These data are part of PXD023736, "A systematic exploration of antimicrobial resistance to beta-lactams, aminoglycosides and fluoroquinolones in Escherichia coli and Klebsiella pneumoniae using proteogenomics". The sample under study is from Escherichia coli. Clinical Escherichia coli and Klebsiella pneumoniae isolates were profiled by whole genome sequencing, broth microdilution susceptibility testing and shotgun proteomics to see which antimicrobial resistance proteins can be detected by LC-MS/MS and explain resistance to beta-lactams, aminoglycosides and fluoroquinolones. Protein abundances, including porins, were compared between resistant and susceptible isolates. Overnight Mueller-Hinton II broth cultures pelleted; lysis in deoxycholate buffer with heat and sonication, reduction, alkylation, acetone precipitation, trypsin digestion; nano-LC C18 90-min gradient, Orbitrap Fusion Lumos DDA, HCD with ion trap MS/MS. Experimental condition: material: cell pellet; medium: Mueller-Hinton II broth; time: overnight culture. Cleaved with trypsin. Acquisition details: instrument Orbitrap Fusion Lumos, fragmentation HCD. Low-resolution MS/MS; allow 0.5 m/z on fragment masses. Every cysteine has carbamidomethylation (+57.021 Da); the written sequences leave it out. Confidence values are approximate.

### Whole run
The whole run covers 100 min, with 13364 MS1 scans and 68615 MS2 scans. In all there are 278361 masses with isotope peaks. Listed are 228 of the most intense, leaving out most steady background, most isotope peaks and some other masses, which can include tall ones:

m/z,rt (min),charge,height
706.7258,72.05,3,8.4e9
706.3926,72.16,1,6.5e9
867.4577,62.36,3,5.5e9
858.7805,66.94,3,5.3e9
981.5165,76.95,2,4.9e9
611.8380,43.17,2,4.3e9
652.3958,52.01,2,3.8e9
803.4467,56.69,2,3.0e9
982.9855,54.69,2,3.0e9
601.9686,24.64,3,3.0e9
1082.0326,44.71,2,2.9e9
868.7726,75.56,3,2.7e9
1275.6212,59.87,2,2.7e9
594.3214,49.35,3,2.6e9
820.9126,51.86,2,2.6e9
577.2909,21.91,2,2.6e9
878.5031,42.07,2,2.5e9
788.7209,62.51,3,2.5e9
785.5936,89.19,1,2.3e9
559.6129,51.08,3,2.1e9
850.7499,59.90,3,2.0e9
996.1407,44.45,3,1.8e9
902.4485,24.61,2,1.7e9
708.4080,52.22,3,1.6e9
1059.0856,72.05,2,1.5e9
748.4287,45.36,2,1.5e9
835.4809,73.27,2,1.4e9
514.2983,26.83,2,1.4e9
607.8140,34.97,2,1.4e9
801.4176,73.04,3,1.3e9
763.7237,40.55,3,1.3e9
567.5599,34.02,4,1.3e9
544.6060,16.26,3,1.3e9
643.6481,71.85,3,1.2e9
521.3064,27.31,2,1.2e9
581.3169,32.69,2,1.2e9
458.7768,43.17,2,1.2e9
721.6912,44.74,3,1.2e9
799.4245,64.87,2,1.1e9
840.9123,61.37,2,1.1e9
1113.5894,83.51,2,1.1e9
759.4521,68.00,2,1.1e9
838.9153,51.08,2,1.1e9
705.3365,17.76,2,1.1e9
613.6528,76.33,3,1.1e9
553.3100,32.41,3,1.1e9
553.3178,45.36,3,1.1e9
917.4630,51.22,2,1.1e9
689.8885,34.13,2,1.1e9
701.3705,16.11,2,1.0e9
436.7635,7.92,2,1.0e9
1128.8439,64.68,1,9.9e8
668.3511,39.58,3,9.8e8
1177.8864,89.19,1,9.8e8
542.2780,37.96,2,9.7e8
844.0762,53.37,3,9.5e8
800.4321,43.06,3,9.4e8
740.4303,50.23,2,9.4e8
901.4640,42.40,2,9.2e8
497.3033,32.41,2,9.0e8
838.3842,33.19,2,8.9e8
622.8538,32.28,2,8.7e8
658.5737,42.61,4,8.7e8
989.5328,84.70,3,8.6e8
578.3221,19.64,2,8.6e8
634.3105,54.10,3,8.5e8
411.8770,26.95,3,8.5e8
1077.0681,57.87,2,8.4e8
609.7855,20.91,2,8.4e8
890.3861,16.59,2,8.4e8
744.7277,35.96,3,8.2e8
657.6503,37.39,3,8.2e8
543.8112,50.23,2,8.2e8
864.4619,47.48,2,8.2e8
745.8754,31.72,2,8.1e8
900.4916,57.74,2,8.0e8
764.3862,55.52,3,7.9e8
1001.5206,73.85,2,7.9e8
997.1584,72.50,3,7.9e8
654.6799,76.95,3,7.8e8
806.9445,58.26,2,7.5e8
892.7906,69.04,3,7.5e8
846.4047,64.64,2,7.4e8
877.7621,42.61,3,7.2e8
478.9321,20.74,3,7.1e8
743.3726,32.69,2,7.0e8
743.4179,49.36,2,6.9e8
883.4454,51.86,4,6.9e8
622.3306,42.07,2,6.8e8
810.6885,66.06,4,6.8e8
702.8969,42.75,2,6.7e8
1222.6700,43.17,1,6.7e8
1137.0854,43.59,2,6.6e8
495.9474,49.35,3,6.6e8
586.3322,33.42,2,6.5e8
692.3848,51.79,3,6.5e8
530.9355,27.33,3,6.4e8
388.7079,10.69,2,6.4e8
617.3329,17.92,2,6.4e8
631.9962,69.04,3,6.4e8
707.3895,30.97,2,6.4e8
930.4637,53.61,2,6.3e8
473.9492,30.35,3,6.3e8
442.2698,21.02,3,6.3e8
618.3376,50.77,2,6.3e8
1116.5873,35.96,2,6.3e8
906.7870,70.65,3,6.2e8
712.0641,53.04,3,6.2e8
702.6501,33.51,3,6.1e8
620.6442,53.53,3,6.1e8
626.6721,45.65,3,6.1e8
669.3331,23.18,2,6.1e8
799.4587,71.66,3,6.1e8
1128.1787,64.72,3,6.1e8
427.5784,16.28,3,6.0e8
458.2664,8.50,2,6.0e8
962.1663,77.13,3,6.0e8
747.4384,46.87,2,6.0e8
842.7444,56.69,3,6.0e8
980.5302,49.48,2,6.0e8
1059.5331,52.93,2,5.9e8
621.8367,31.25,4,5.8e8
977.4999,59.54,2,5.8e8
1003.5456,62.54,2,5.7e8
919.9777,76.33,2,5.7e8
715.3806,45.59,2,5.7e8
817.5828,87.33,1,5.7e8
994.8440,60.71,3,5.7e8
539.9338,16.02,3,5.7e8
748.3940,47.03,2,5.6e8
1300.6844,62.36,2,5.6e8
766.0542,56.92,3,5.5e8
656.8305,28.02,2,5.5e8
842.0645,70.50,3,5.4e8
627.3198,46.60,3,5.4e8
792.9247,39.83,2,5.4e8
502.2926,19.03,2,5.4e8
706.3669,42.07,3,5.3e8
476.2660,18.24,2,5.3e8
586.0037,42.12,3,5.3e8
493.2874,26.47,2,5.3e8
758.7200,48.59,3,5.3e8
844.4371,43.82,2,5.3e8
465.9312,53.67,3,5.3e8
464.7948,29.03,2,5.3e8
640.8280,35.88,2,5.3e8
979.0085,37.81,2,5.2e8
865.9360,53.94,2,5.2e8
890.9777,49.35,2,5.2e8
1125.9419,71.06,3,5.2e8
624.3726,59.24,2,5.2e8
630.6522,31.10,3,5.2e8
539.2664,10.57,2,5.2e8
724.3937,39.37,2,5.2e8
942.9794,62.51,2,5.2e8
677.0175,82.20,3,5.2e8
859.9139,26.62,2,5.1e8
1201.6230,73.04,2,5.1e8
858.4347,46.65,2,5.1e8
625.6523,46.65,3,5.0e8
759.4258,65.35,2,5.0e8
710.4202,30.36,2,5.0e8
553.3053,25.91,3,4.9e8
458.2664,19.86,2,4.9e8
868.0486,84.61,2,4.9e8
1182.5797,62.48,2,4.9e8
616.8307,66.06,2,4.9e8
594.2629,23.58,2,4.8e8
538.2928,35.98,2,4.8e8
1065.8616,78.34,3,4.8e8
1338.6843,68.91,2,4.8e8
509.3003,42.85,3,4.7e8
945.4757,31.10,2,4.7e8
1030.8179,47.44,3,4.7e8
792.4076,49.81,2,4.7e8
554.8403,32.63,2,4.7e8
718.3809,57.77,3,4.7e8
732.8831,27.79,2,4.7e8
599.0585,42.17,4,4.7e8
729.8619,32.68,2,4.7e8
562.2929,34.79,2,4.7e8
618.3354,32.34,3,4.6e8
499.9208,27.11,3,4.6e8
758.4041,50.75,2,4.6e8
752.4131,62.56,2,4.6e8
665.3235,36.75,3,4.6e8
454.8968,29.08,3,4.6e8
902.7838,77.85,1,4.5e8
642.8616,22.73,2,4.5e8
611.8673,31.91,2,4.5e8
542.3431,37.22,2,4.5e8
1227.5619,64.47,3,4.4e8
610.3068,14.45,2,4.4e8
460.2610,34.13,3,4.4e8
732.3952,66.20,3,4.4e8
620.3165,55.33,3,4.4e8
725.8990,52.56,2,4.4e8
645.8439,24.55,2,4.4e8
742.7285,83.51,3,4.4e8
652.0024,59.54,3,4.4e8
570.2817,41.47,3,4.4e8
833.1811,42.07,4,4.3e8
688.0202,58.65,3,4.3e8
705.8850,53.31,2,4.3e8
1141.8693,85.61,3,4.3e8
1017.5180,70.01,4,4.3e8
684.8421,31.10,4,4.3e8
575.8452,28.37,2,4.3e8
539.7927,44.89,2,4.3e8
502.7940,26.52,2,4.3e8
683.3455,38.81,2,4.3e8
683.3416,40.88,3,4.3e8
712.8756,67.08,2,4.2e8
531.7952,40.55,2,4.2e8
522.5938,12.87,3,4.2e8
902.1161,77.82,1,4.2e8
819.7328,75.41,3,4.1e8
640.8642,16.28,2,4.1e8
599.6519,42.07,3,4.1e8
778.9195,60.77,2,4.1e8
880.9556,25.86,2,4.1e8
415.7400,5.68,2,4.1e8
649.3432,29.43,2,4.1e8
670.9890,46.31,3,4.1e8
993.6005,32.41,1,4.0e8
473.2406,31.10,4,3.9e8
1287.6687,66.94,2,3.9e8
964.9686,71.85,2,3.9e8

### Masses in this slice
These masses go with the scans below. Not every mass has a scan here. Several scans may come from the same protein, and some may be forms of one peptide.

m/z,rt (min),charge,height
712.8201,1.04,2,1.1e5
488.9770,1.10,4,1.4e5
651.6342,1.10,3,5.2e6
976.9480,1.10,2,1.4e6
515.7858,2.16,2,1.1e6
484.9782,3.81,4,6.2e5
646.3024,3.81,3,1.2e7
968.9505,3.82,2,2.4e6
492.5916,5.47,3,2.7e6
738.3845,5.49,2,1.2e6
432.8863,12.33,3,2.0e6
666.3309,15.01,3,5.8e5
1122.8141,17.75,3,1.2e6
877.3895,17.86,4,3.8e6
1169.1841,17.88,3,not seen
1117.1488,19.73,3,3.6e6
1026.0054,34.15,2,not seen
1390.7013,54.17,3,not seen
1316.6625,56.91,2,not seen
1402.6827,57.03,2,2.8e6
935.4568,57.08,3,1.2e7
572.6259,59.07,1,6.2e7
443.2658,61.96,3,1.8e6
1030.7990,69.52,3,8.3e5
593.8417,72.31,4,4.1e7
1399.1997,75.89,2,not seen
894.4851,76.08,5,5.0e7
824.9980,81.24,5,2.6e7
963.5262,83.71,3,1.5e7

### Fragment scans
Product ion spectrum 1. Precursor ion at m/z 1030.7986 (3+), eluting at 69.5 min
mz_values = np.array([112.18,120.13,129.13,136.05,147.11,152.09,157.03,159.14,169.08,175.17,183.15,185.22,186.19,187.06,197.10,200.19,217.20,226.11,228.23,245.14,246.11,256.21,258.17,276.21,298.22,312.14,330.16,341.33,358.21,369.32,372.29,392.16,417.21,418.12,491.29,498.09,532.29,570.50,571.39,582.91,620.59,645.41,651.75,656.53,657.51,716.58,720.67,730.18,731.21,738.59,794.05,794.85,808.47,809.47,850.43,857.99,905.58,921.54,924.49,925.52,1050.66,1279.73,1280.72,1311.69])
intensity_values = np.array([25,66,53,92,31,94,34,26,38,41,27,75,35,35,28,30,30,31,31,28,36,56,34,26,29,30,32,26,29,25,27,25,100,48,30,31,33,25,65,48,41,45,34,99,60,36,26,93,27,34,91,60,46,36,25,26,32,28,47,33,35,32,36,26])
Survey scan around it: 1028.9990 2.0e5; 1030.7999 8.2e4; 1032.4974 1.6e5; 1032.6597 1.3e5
What each peak is: 175.17 -> y1 | 808.47 -> y6 | 905.58 -> y7 | 258.17 -> b3 | 298.22 -> b6(2+) | 157.03 -> y1-H2O | 159.14 -> a2 | 120.13 -> imm. F | 136.05 -> imm. Y
Candidate: ADASYSNTPGTVCAVMTADCLPVLFCNR (60%)

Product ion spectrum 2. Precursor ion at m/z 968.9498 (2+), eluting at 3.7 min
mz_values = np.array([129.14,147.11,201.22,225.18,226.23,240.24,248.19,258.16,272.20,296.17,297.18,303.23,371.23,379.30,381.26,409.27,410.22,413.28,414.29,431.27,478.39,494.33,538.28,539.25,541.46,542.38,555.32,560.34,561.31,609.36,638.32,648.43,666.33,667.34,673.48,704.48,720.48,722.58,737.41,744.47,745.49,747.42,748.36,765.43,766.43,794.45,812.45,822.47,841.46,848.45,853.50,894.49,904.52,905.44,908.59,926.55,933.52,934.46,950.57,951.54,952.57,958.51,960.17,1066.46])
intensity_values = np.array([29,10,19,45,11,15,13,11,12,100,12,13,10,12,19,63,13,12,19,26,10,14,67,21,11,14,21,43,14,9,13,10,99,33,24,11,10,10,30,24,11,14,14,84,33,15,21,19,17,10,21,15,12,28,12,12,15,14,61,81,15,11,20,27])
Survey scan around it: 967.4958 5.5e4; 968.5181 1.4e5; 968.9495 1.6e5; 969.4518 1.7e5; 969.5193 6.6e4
What each peak is: 147.11 -> y1 | 248.19 -> y2 | 379.30 -> y3 | 494.33 -> y4 | 609.36 -> y5 | 737.41 -> y6 | 1066.46 -> y9 | 904.52 -> y16(2+) | 201.22 -> b2 | 272.20 -> b3 | 958.51 -> b9 | 129.14 -> y1-H2O | 853.50 -> b8-H2O | 744.47 -> a7 | 960.17 -> parent-H2O(2+)
Candidate: EAAEKDKVSNQQDDMTK (90%)

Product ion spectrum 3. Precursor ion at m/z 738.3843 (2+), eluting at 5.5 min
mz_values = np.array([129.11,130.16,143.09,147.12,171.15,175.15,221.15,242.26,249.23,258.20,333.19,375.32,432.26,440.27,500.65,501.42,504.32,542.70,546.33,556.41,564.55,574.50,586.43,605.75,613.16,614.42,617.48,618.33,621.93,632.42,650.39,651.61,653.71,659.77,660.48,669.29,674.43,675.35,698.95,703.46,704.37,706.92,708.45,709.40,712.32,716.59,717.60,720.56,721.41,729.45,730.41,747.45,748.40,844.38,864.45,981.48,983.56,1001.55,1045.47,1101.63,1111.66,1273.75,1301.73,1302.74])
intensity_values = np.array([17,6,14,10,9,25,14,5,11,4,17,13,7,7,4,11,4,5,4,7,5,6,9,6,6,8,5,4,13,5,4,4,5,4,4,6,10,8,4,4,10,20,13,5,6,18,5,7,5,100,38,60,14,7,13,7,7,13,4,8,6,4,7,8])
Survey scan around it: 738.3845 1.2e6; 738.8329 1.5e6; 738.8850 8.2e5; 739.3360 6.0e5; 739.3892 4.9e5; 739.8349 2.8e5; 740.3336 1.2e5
What each peak is: 175.15 -> y1 | 375.32 -> y3 | 504.32 -> y4 | 844.38 -> y7 | 249.23 -> b2 | 747.45 -> b6 | 1101.63 -> b9 | 1301.73 -> b11 | 712.32 -> y6-NH3 | 983.56 -> y8-NH3 | 1111.66 -> y9-NH3 | 221.15 -> a2 | 1273.75 -> a11 | 748.40 -> b6 isotope
Candidate: TFVKRDPQEAER (99%)

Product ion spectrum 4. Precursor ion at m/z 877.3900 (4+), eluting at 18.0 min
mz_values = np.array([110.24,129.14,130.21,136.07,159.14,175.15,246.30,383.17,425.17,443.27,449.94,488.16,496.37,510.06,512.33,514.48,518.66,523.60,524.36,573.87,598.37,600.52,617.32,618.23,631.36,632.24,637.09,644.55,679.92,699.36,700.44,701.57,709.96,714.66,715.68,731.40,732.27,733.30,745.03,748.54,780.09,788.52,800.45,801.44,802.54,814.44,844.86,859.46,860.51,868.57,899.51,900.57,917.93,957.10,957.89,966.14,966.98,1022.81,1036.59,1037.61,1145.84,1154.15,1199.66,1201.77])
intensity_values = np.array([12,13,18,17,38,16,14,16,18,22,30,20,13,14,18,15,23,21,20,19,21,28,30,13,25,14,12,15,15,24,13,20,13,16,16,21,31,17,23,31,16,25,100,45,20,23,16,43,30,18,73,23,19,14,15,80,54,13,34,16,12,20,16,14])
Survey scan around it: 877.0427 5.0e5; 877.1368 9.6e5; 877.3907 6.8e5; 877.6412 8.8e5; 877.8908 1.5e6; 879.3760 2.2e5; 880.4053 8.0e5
What each peak is: 175.15 -> y1 | 246.30 -> y2 | 383.17 -> y3 | 598.37 -> y5 | 699.36 -> y6 | 800.45 -> y7 | 899.51 -> y8 | 1036.59 -> y9 | 1199.66 -> y10 | 600.52 -> y10(2+) | 701.57 -> y12(2+) | 745.03 -> y13(2+) | 966.14 -> y17(2+) | 488.16 -> b4 | 617.32 -> b5 | 731.40 -> b6 | 859.46 -> b7 | 573.87 -> b9(2+) | 631.36 -> b10(2+) | 788.52 -> b13(2+) | 1154.15 -> b20(2+) | 957.10 -> y17-H2O(2+) | 129.14 -> a1 | 110.24 -> imm. H | 136.07 -> imm. Y | 159.14 -> imm. W | 618.23 -> b5 isotope | 700.44 -> y6 isotope | 801.44 -> y7 isotope | 860.51 -> b7 isotope | 900.57 -> y8 isotope | 1037.61 -> y9 isotope
Candidate: RMAEENKWTDNAEPTEDSSDYHVTTSQHAR with an M+1 precursor (85%)

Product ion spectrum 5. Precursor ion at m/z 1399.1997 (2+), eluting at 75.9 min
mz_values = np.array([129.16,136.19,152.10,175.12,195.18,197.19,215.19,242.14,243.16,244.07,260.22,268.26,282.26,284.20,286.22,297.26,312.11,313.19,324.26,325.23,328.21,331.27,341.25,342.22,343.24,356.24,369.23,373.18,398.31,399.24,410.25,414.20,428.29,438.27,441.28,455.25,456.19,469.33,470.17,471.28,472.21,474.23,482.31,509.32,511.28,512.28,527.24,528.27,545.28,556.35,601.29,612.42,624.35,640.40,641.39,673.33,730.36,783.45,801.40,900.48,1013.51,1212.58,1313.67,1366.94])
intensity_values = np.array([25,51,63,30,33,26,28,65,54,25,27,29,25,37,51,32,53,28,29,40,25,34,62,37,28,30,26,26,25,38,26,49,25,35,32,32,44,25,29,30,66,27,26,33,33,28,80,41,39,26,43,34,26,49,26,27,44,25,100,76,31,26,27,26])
What each peak is: 284.20 -> y2 | 341.25 -> y3 | 472.21 -> y4 | 601.29 -> y5 | 730.36 -> y6 | 801.40 -> y7 | 1013.51 -> y9 | 1212.58 -> y11 | 1313.67 -> y12 | 242.14 -> b3 | 373.18 -> b4 | 545.28 -> b6 | 129.16 -> y1-H2O | 324.26 -> y3-NH3 | 783.45 -> y7-H2O | 527.24 -> b6-H2O | 640.40 -> b7-H2O | 900.48 -> y8 or b9 | 641.39 -> b7-H2O isotope
Candidate: LGAMATINQVIDQETAQLVAEEMGHK (98%)

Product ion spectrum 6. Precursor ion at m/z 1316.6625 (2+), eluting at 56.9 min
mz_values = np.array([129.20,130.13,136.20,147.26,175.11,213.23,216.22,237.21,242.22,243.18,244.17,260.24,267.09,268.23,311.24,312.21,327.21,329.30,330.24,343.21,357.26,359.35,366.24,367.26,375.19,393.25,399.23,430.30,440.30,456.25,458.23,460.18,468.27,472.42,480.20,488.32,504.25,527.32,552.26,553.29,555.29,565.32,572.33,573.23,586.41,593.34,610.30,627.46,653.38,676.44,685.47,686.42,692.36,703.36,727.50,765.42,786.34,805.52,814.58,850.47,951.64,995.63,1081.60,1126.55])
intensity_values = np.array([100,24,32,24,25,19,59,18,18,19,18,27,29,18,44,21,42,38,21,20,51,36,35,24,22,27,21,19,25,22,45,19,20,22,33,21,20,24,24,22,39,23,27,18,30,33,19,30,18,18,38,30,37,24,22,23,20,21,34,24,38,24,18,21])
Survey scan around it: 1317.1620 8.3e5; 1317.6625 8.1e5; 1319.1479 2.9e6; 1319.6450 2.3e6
What each peak is: 147.26 -> y1 | 260.24 -> y2 | 359.35 -> y3 | 472.42 -> y4 | 586.41 -> y5 | 685.47 -> y6 | 814.58 -> y7 | 951.64 -> y8 | 216.22 -> b2 | 329.30 -> b3 | 458.23 -> b4 | 572.33 -> b5 | 703.36 -> b6 | 850.47 -> b7 | 727.50 -> b13(2+) | 129.20 -> y1-H2O | 242.22 -> y2-H2O | 243.18 -> y2-NH3 | 311.24 -> b3-H2O | 440.30 -> b4-H2O | 555.29 -> b5-NH3 | 430.30 -> a4
Candidate: SKLENMFANMTEGEVHEVNIVLK (99%)

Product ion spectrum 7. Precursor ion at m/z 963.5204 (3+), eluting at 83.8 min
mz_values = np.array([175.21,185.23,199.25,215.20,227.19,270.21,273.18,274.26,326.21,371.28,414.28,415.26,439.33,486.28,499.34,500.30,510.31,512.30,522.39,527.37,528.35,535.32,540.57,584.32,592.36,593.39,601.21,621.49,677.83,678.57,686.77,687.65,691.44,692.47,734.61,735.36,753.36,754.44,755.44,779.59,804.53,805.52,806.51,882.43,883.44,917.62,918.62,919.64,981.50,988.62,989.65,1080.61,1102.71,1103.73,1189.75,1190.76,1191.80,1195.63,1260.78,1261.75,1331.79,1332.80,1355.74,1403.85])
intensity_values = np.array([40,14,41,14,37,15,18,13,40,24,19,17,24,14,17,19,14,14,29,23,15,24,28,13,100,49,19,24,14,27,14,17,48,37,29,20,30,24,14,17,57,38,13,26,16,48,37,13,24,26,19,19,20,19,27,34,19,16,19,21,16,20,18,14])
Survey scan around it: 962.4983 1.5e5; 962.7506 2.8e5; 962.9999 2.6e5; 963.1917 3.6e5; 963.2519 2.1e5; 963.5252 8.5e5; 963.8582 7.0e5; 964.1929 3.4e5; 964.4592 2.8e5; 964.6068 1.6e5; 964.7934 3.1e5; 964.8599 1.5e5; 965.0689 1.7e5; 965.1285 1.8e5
What each peak is: 175.21 -> y1 | 274.26 -> y2 | 535.32 -> y4 | 592.36 -> y5 | 691.44 -> y6 | 804.53 -> y7 | 917.62 -> y8 | 988.62 -> y9 | 1190.76 -> y11 | 1261.75 -> y12 | 1332.80 -> y13 | 1403.85 -> y14 | 1331.79 -> y28(2+) | 227.19 -> b2 | 371.28 -> b4 | 527.37 -> b6 | 584.32 -> b7 | 686.77 -> b15(2+) | 734.61 -> b16-H2O(2+) | 199.25 -> a2 | 499.34 -> a6 | 593.39 -> y5 isotope | 805.52 -> y7 isotope | 989.65 -> y9 isotope | 1191.80 -> y11 isotope
Candidate: IIGSGVGGITETDATLAAASN(+0.98)AILVGFNVR (50%) / IIGSGVGGITETDATLAAASNAILVGFNVR with an M+1 precursor (20%) / IIGSGVGGITETDATLAAASNAILVGFN(+0.98)VR (5%)

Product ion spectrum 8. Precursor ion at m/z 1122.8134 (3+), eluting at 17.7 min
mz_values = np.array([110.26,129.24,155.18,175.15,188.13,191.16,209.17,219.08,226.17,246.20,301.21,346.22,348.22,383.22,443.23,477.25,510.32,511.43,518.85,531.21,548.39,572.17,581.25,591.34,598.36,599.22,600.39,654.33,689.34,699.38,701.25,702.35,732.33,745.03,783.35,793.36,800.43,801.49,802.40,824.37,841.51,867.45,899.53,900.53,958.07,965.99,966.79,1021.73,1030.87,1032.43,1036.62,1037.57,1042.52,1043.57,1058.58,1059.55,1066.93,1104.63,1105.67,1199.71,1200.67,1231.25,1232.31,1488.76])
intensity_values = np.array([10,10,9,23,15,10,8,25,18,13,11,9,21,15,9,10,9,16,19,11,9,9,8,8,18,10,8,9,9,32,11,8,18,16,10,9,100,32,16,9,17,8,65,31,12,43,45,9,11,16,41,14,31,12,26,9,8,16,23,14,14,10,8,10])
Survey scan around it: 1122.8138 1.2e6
What each peak is: 175.15 -> y1 | 246.20 -> y2 | 383.22 -> y3 | 511.43 -> y4 | 598.36 -> y5 | 699.38 -> y6 | 800.43 -> y7 | 899.53 -> y8 | 1036.62 -> y9 | 518.85 -> y9(2+) | 1199.71 -> y10 | 1488.76 -> y13 | 745.03 -> y13(2+) | 965.99 -> y17(2+) | 1030.87 -> y18(2+) | 1231.25 -> y22(2+) | 219.08 -> b2 | 348.22 -> b3 | 477.25 -> b4 | 591.34 -> b5 | 793.36 -> y14-H2O(2+) | 191.16 -> a2 | 701.25 -> b6-H2O or y12(2+) | 801.49 -> y7 isotope | 900.53 -> y8 isotope | 1037.57 -> y9 isotope
Candidate: M(+15.99)AEENKWTDNAEPTEDSSDYHVTTSQHAR with an M+1 precursor (65%) / M(+15.99)AEEN(+0.98)KWTDNAEPTEDSSDYHVTTSQHAR (10%) / M(+15.99)AEENKWTDN(+0.98)AEPTEDSSDYHVTTSQHAR (10%)

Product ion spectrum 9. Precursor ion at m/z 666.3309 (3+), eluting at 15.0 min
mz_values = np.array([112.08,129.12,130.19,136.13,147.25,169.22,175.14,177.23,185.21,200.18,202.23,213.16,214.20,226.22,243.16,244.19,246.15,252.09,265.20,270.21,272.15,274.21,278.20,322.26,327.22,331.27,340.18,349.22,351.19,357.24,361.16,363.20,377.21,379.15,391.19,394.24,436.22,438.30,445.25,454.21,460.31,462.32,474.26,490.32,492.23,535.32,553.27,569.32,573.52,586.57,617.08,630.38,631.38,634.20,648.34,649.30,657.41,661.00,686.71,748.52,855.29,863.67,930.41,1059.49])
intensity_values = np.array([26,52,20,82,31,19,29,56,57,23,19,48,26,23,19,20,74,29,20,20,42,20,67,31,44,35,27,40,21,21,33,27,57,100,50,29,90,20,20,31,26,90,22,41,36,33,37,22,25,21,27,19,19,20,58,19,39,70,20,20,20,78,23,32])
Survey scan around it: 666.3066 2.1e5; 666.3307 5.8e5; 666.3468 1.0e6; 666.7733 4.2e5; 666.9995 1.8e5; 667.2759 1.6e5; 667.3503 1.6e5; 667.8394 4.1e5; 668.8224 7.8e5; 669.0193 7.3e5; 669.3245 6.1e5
What each peak is: 175.14 -> y1 | 586.57 -> y10(2+) | 686.71 -> y12(2+) | 863.67 -> y15(2+) | 272.15 -> b2 | 185.21 -> b3(2+) | 349.22 -> b6(2+) | 492.23 -> b8(2+) | 748.52 -> b13(2+) | 357.24 -> y3-NH3 | 351.19 -> b3-H2O | 129.12 -> a1 | 244.19 -> a2
Candidate: RDPQEAERLAAEEQAQR (99%)

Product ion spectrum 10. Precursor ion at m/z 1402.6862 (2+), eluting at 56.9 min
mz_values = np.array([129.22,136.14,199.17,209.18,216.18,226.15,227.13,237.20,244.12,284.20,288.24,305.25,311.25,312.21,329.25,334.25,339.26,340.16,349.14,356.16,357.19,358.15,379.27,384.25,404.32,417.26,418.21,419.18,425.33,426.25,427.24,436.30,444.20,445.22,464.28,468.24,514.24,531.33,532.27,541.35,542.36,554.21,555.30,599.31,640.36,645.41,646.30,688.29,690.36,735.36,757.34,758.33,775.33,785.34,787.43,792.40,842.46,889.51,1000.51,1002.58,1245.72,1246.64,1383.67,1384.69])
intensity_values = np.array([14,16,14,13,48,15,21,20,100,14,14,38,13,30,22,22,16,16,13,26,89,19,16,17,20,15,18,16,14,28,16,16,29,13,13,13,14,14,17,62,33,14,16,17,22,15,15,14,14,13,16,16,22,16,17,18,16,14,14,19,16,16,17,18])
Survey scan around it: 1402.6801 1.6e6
What each peak is: 305.25 -> y3 | 404.32 -> y4 | 541.35 -> y5 | 640.36 -> y6 | 787.43 -> y7 | 1002.58 -> y9 | 1245.72 -> y12 | 244.12 -> b2 | 357.19 -> b3 | 444.20 -> b4 | 735.36 -> b6 | 792.40 -> b7 | 129.22 -> y1-H2O | 288.24 -> y3-NH3 | 226.15 -> b2-H2O | 227.13 -> b2-NH3 | 339.26 -> b3-H2O | 340.16 -> b3-NH3 | 426.25 -> b4-H2O | 554.21 -> b5-H2O | 555.30 -> b5-NH3 | 775.33 -> b7-NH3 | 1000.51 -> b9-H2O | 216.18 -> a2 | 329.25 -> a3 | 136.14 -> imm. Y | 358.15 -> b3 isotope
Candidate: NELSQYGILPEEWGGESQFVHVSAK (99%)

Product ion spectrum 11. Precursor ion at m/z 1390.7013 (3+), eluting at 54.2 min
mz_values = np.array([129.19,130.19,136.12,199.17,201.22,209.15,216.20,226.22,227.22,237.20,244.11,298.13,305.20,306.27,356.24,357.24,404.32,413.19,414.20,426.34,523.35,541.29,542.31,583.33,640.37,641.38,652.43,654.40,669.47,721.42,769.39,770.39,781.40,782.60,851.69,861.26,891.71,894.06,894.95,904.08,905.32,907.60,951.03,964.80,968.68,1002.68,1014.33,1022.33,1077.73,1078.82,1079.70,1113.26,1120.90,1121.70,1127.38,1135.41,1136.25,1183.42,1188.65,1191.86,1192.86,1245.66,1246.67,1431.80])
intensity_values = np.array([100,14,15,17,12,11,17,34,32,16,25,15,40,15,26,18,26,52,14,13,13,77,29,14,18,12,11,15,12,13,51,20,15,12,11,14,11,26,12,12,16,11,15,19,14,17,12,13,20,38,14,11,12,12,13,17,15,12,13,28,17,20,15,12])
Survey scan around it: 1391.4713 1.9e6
What each peak is: 305.20 -> y3 | 404.32 -> y4 | 541.29 -> y5 | 640.37 -> y6 | 1002.68 -> y9 | 1188.65 -> y11 | 1245.66 -> y12 | 1431.80 -> y13 | 894.06 -> y16(2+) | 583.33 -> b5 | 654.40 -> b6 | 769.39 -> b7 | 861.26 -> b15(2+) | 968.68 -> b17(2+) | 1078.82 -> b19(2+) | 1135.41 -> b20(2+) | 1191.86 -> b21(2+) | 129.19 -> y1-H2O | 523.35 -> y5-H2O | 201.22 -> a2 or y2-NH3 | 136.12 -> imm. Y | 542.31 -> y5 isotope | 770.39 -> b7 isotope | 1246.67 -> y12 isotope
Candidate: IDKPEADPDRVKNELSQYGILPEEWGGESQFVHVSAK with an M+2 precursor (90%) / IDKPEADPDRVKN(+0.98)ELSQYGILPEEWGGESQFVHVSAK with an M+1 precursor (10%)
A deamidated peptide is hard to tell from a heavier isotope of the unmodified one.

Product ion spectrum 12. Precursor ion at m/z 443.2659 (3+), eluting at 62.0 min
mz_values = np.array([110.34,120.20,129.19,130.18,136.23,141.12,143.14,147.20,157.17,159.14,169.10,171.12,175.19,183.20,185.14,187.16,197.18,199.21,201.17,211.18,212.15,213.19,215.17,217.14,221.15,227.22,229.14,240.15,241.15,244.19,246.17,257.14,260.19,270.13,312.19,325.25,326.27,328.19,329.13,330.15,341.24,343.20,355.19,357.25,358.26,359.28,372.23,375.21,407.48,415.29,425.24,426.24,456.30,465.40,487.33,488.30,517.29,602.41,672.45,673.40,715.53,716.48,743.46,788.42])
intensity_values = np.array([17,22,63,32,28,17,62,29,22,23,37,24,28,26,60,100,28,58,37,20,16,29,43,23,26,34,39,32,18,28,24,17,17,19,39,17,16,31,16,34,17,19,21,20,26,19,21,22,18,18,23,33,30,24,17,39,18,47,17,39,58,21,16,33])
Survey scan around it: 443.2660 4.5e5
What each peak is: 147.20 -> y1 | 260.19 -> y2 | 487.33 -> y4 | 602.41 -> y5 | 715.53 -> y6 | 358.26 -> y6(2+) | 465.40 -> y8(2+) | 187.16 -> b2 | 129.19 -> y1-H2O | 159.14 -> a2 | 716.48 -> y6 isotope
Candidate: EGVLDVIDKVLK (99%)

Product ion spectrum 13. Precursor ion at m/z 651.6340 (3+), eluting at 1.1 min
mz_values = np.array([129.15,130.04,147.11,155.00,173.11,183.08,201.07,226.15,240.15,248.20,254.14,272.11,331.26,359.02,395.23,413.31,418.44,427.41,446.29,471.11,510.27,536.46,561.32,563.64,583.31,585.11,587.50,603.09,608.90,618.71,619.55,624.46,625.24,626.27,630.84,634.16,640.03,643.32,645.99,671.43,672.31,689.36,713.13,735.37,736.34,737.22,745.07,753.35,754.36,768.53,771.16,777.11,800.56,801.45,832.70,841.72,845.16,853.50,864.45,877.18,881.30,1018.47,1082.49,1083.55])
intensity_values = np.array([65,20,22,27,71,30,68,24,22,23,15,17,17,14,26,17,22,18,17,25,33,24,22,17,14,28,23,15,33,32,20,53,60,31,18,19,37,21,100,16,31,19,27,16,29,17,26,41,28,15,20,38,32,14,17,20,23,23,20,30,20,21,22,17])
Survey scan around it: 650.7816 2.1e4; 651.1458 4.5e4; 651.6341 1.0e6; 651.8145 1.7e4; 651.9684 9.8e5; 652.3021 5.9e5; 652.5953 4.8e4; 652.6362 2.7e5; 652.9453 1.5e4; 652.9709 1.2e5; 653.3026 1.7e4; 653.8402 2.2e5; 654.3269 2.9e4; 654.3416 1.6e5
Relative to scan 2, the neutral mass is about 16.00 Da heavier. The peaks in common include that scan's b2, b3, y1 and y2. Shifted by that mass: that scan's y3 to 395.23, y4 to 510.27, y5 to 625.24, y6 to 753.35, y9 to 1082.49.
What each peak is: 147.11 -> y1 | 248.20 -> y2 | 395.23 -> y3 | 510.27 -> y4 | 625.24 -> y5 | 753.35 -> y6 | 881.30 -> y7 | 1082.49 -> y9 | 713.13 -> y12(2+) | 777.11 -> y13(2+) | 841.72 -> y14(2+) | 877.18 -> y15(2+) | 608.90 -> y16(3+) | 201.07 -> b2 | 272.11 -> b3 | 129.15 -> y1-H2O | 735.37 -> y6-H2O | 736.34 -> y6-NH3 | 183.08 -> b2-H2O | 254.14 -> b3-H2O | 427.41 -> b8-H2O(2+) | 173.11 -> a2 | 853.50 -> b15(2+) or b8-H2O | 645.99 -> parent-H2O(3+) | 626.27 -> y5 isotope | 737.22 -> y6-NH3 isotope | 1083.55 -> y9 isotope
Candidate: EAAEKDKVSNQQDDM(+15.99)TK (99%)

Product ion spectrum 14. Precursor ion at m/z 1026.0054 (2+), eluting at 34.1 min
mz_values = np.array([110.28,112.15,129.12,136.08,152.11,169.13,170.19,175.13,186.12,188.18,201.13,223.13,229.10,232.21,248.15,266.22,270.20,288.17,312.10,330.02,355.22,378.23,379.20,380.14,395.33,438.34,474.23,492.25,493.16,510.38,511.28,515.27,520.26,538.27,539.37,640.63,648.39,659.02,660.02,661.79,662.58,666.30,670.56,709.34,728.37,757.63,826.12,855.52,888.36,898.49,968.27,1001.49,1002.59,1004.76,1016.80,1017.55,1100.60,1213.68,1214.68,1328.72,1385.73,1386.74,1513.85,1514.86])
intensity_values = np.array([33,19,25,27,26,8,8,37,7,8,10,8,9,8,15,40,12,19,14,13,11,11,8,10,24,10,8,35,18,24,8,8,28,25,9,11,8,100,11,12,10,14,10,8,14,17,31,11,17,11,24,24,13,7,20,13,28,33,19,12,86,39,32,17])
What each peak is: 175.13 -> y1 | 232.21 -> y2 | 395.33 -> y3 | 728.37 -> y6 | 888.36 -> y7 | 1001.49 -> y8 | 1100.60 -> y9 | 1213.68 -> y10 | 1328.72 -> y11 | 1385.73 -> y12 | 1513.85 -> y13 | 757.63 -> y13(2+) | 826.12 -> y14(2+) | 288.17 -> b3 | 538.27 -> b5 | 666.30 -> b6 | 378.23 -> y3-NH3 | 169.13 -> b2-H2O | 270.20 -> b3-H2O | 520.26 -> b5-H2O | 648.39 -> b6-H2O | 510.38 -> a5 | 110.28 -> imm. H | 136.08 -> imm. Y | 539.37 -> b5 isotope | 1002.59 -> y8 isotope | 1214.68 -> y10 isotope | 1386.74 -> y12 isotope | 1514.86 -> y13 isotope
Candidate: EGTLHKGDIVLCGFEYGR (99%)

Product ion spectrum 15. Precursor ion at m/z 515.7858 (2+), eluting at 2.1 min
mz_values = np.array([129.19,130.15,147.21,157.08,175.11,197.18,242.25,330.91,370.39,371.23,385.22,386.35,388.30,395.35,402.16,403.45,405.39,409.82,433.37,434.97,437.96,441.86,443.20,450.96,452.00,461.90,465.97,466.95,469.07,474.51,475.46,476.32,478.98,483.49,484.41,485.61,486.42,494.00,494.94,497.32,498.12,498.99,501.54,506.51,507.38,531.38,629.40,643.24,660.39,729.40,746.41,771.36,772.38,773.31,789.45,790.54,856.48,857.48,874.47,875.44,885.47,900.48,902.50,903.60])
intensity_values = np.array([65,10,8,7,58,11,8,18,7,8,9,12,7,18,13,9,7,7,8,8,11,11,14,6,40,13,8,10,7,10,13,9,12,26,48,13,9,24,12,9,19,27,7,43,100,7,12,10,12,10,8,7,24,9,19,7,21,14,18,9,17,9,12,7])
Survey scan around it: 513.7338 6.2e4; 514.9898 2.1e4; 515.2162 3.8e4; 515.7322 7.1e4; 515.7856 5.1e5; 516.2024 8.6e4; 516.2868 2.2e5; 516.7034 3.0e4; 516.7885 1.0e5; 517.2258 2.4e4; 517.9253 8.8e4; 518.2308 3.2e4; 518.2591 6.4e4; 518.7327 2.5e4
What each peak is: 175.11 -> y1 | 402.16 -> y3 | 531.38 -> y4 | 660.39 -> y5 | 330.91 -> y5(2+) | 789.45 -> y6 | 395.35 -> y6(2+) | 902.50 -> y7 | 452.00 -> y7(2+) | 242.25 -> b2 | 371.23 -> b3 | 629.40 -> b5 | 856.48 -> b7 | 157.08 -> y1-H2O | 385.22 -> y3-NH3 | 771.36 -> y6-H2O | 772.38 -> y6-NH3 | 885.47 -> y7-NH3 | 506.51 -> parent-H2O(2+) | 773.31 -> y6-NH3 isotope | 790.54 -> y6 isotope | 857.48 -> b7 isotope | 903.60 -> y7 isotope
Candidate: KLEEEARR (99%)

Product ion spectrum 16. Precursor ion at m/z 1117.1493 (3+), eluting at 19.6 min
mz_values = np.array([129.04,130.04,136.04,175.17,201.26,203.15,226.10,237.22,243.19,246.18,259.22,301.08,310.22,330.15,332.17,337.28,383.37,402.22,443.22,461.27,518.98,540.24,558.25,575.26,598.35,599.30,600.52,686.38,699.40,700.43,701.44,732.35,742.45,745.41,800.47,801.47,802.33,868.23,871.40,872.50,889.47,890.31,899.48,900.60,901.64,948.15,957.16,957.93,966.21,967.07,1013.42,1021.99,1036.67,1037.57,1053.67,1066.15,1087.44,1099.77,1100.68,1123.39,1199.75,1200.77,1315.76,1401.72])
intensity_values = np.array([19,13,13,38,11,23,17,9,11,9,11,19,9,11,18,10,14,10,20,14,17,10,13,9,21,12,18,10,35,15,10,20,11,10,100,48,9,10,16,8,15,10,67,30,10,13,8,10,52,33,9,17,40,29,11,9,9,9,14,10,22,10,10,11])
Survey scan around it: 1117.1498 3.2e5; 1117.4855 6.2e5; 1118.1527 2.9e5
What each peak is: 175.17 -> y1 | 246.18 -> y2 | 383.37 -> y3 | 598.35 -> y5 | 699.40 -> y6 | 800.47 -> y7 | 899.48 -> y8 | 1036.67 -> y9 | 518.98 -> y9(2+) | 1199.75 -> y10 | 600.52 -> y10(2+) | 1401.72 -> y12 | 966.21 -> y17(2+) | 1066.15 -> y19(2+) | 1123.39 -> y20(2+) | 203.15 -> b2 | 332.17 -> b3 | 461.27 -> b4 | 575.26 -> b5 | 889.47 -> b7 | 957.16 -> y17-H2O(2+) | 443.22 -> b4-H2O | 558.25 -> b5-NH3 | 686.38 -> b6-NH3 | 871.40 -> b7-H2O | 1087.44 -> b9-H2O | 136.04 -> imm. Y | 700.43 -> y6 isotope | 801.47 -> y7 isotope | 872.50 -> b7-H2O isotope | 890.31 -> b7 isotope | 900.60 -> y8 isotope | 1037.57 -> y9 isotope | 1200.77 -> y10 isotope
Candidate: MAEENKWTDNAEPTEDSSDYHVTTSQHAR (99%)

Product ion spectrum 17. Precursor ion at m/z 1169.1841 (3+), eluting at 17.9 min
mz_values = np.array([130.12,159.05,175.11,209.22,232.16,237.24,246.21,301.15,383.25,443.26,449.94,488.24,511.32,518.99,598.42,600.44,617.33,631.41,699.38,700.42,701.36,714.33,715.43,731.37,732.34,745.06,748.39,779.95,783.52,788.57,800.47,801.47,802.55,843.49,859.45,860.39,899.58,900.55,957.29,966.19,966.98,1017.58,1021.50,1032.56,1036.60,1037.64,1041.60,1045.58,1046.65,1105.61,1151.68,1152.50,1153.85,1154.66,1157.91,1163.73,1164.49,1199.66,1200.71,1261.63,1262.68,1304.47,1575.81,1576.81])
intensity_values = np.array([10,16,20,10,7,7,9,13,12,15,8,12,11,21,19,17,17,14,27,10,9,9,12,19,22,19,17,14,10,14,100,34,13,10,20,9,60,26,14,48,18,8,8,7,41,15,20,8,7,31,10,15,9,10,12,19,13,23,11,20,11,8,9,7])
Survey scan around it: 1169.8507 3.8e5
Compared with scan 16, the neutral mass is about 156.10 Da heavier. Shared peaks include scan 16's y5, y6, y7, y8, y9, y9(2+), y10 and y17(2+). Moved by the same mass: that scan's b3 to 488.24 (b4 here), b4 to 617.33 (b5 here), b5 to 731.37 (b6 here), b7 to 1045.58 (b8 here).
What each peak is: 175.11 -> y1 | 246.21 -> y2 | 383.25 -> y3 | 511.32 -> y4 | 598.42 -> y5 | 699.38 -> y6 | 800.47 -> y7 | 899.58 -> y8 | 1036.60 -> y9 | 518.99 -> y9(2+) | 1199.66 -> y10 | 745.06 -> y13(2+) | 966.19 -> y17(2+) | 488.24 -> b4 | 617.33 -> b5 | 731.37 -> b6 | 859.45 -> b7 | 1045.58 -> b8 | 1261.63 -> b10 | 631.41 -> b10(2+) | 1575.81 -> b13 | 788.57 -> b13(2+) | 1304.47 -> b22(2+) | 783.52 -> y7-NH3 | 1021.50 -> y18-H2O(2+) | 714.33 -> b6-NH3 | 1017.58 -> a8 | 159.05 -> imm. W | 700.42 -> y6 isotope | 801.47 -> y7 isotope | 860.39 -> b7 isotope | 900.55 -> y8 isotope | 1037.64 -> y9 isotope | 1200.71 -> y10 isotope | 1262.68 -> b10 isotope | 1576.81 -> b13 isotope
Candidate: RMAEENKWTDNAEPTEDSSDYHVTTSQHAR (99%)

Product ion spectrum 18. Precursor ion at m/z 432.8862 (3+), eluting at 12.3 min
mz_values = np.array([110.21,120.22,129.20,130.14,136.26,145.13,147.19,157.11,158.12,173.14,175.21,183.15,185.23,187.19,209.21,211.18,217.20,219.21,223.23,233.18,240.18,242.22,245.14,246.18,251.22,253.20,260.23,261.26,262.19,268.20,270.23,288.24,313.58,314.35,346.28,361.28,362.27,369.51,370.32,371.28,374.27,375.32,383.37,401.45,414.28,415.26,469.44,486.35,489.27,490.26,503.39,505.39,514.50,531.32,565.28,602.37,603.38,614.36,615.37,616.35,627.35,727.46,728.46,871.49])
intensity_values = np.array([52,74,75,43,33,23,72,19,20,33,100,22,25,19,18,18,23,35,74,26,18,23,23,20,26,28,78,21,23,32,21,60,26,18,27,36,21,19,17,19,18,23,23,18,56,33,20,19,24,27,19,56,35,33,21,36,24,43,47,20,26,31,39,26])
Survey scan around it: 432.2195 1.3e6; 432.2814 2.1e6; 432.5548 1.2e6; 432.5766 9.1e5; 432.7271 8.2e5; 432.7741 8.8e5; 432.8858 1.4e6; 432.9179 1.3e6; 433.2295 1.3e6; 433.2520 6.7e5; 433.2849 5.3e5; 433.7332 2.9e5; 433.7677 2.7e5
What each peak is: 175.21 -> y1 | 361.28 -> y2 | 489.27 -> y4 | 129.20 -> b2 | 157.11 -> y1-H2O | 158.12 -> y1-NH3 | 110.21 -> imm. H
Candidate: AGTEVAAAHAGWR (90%)

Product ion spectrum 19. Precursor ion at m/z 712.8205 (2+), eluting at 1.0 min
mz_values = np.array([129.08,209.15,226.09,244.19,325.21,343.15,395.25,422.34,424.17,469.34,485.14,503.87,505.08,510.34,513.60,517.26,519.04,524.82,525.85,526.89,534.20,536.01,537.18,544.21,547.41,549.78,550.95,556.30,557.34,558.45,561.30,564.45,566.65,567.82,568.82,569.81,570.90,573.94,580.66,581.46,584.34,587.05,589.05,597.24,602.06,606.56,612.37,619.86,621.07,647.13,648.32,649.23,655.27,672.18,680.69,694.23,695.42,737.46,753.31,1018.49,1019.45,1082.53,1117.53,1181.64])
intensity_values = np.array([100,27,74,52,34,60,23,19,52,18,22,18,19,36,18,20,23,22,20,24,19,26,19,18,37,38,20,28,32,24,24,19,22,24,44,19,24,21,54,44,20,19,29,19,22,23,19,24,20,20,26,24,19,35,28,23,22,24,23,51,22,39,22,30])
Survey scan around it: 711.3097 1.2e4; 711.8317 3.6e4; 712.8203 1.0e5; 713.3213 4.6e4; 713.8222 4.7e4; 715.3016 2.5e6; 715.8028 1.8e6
Compared with scan 13, this peptide measures about 528.25 Da lighter. Shared peaks include that scan's y3, y4, y6 and y9.
What each peak is: 395.25 -> y3 | 510.34 -> y4 | 753.31 -> y6 | 1082.53 -> y9 | 1181.64 -> y10 | 244.19 -> b2 | 343.15 -> b3 | 544.21 -> b5 | 672.18 -> b6 | 129.08 -> y1-H2O | 226.09 -> b2-H2O | 325.21 -> b3-H2O | 655.27 -> b6-NH3 or y11(2+)
Candidate: DKVSNQQDDM(+15.99)TK (99%)

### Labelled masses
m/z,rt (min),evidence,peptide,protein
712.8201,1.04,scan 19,DKVSNQQDDM(+15.99)TK,infB
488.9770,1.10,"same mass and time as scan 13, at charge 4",EAAEKDKVSNQQDDM(+15.99)TK,infB
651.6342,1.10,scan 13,EAAEKDKVSNQQDDM(+15.99)TK,infB
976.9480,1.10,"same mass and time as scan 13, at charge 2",EAAEKDKVSNQQDDM(+15.99)TK,infB
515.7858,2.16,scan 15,KLEEEARR,infB
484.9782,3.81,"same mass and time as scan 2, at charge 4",EAAEKDKVSNQQDDMTK,infB
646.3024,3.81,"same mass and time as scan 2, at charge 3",EAAEKDKVSNQQDDMTK,infB
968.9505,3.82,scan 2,EAAEKDKVSNQQDDMTK,infB
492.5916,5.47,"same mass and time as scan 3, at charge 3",TFVKRDPQEAER,infB
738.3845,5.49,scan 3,TFVKRDPQEAER,infB
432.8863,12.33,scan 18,AGTEVAAAHAGWR,yfiH
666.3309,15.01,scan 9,RDPQEAERLAAEEQAQR,infB
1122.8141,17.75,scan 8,M(+15.99)AEENKWTDNAEPTEDSSDYHVTTSQHAR with an M+1 precursor (modification uncertain),infB
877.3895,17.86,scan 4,RMAEENKWTDNAEPTEDSSDYHVTTSQHAR with an M+1 precursor,infB
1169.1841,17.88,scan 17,RMAEENKWTDNAEPTEDSSDYHVTTSQHAR,infB
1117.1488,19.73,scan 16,MAEENKWTDNAEPTEDSSDYHVTTSQHAR,infB
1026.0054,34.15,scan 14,EGTLHKGDIVLCGFEYGR,infB
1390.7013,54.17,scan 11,IDKPEADPDRVKNELSQYGILPEEWGGESQFVHVSAK with an M+2 precursor,infB
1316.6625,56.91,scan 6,SKLENMFANMTEGEVHEVNIVLK,infB
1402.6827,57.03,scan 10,NELSQYGILPEEWGGESQFVHVSAK,infB
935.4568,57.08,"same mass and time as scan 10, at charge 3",NELSQYGILPEEWGGESQFVHVSAK,infB
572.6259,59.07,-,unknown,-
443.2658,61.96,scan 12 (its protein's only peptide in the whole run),EGVLDVIDKVLK,ybjI (rests on one peptide)
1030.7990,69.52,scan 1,ADASYSNTPGTVCAVMTADCLPVLFCNR (uncertain),"yfiH, if the peptide is right"
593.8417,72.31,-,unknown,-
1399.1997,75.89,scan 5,LGAMATINQVIDQETAQLVAEEMGHK,infB
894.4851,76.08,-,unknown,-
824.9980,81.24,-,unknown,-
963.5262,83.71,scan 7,IIGSGVGGITETDATLAAASN(+0.98)AILVGFNVR (uncertain),"infB, if the peptide is right"

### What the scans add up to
- Scans 2, 3, 4, 5, 6, 8, 9, 10, 11, 13, 14, 15, 16, 17 and 19: 12 peptides of Translation initiation factor IF-2 (infB, P0A706). These scans cover residues 90-110, 151-167, 194-201, 208-237, 339-364, 500-536, 588-605 and 672-694 of its 890 residues. Scan 7 may belong here too.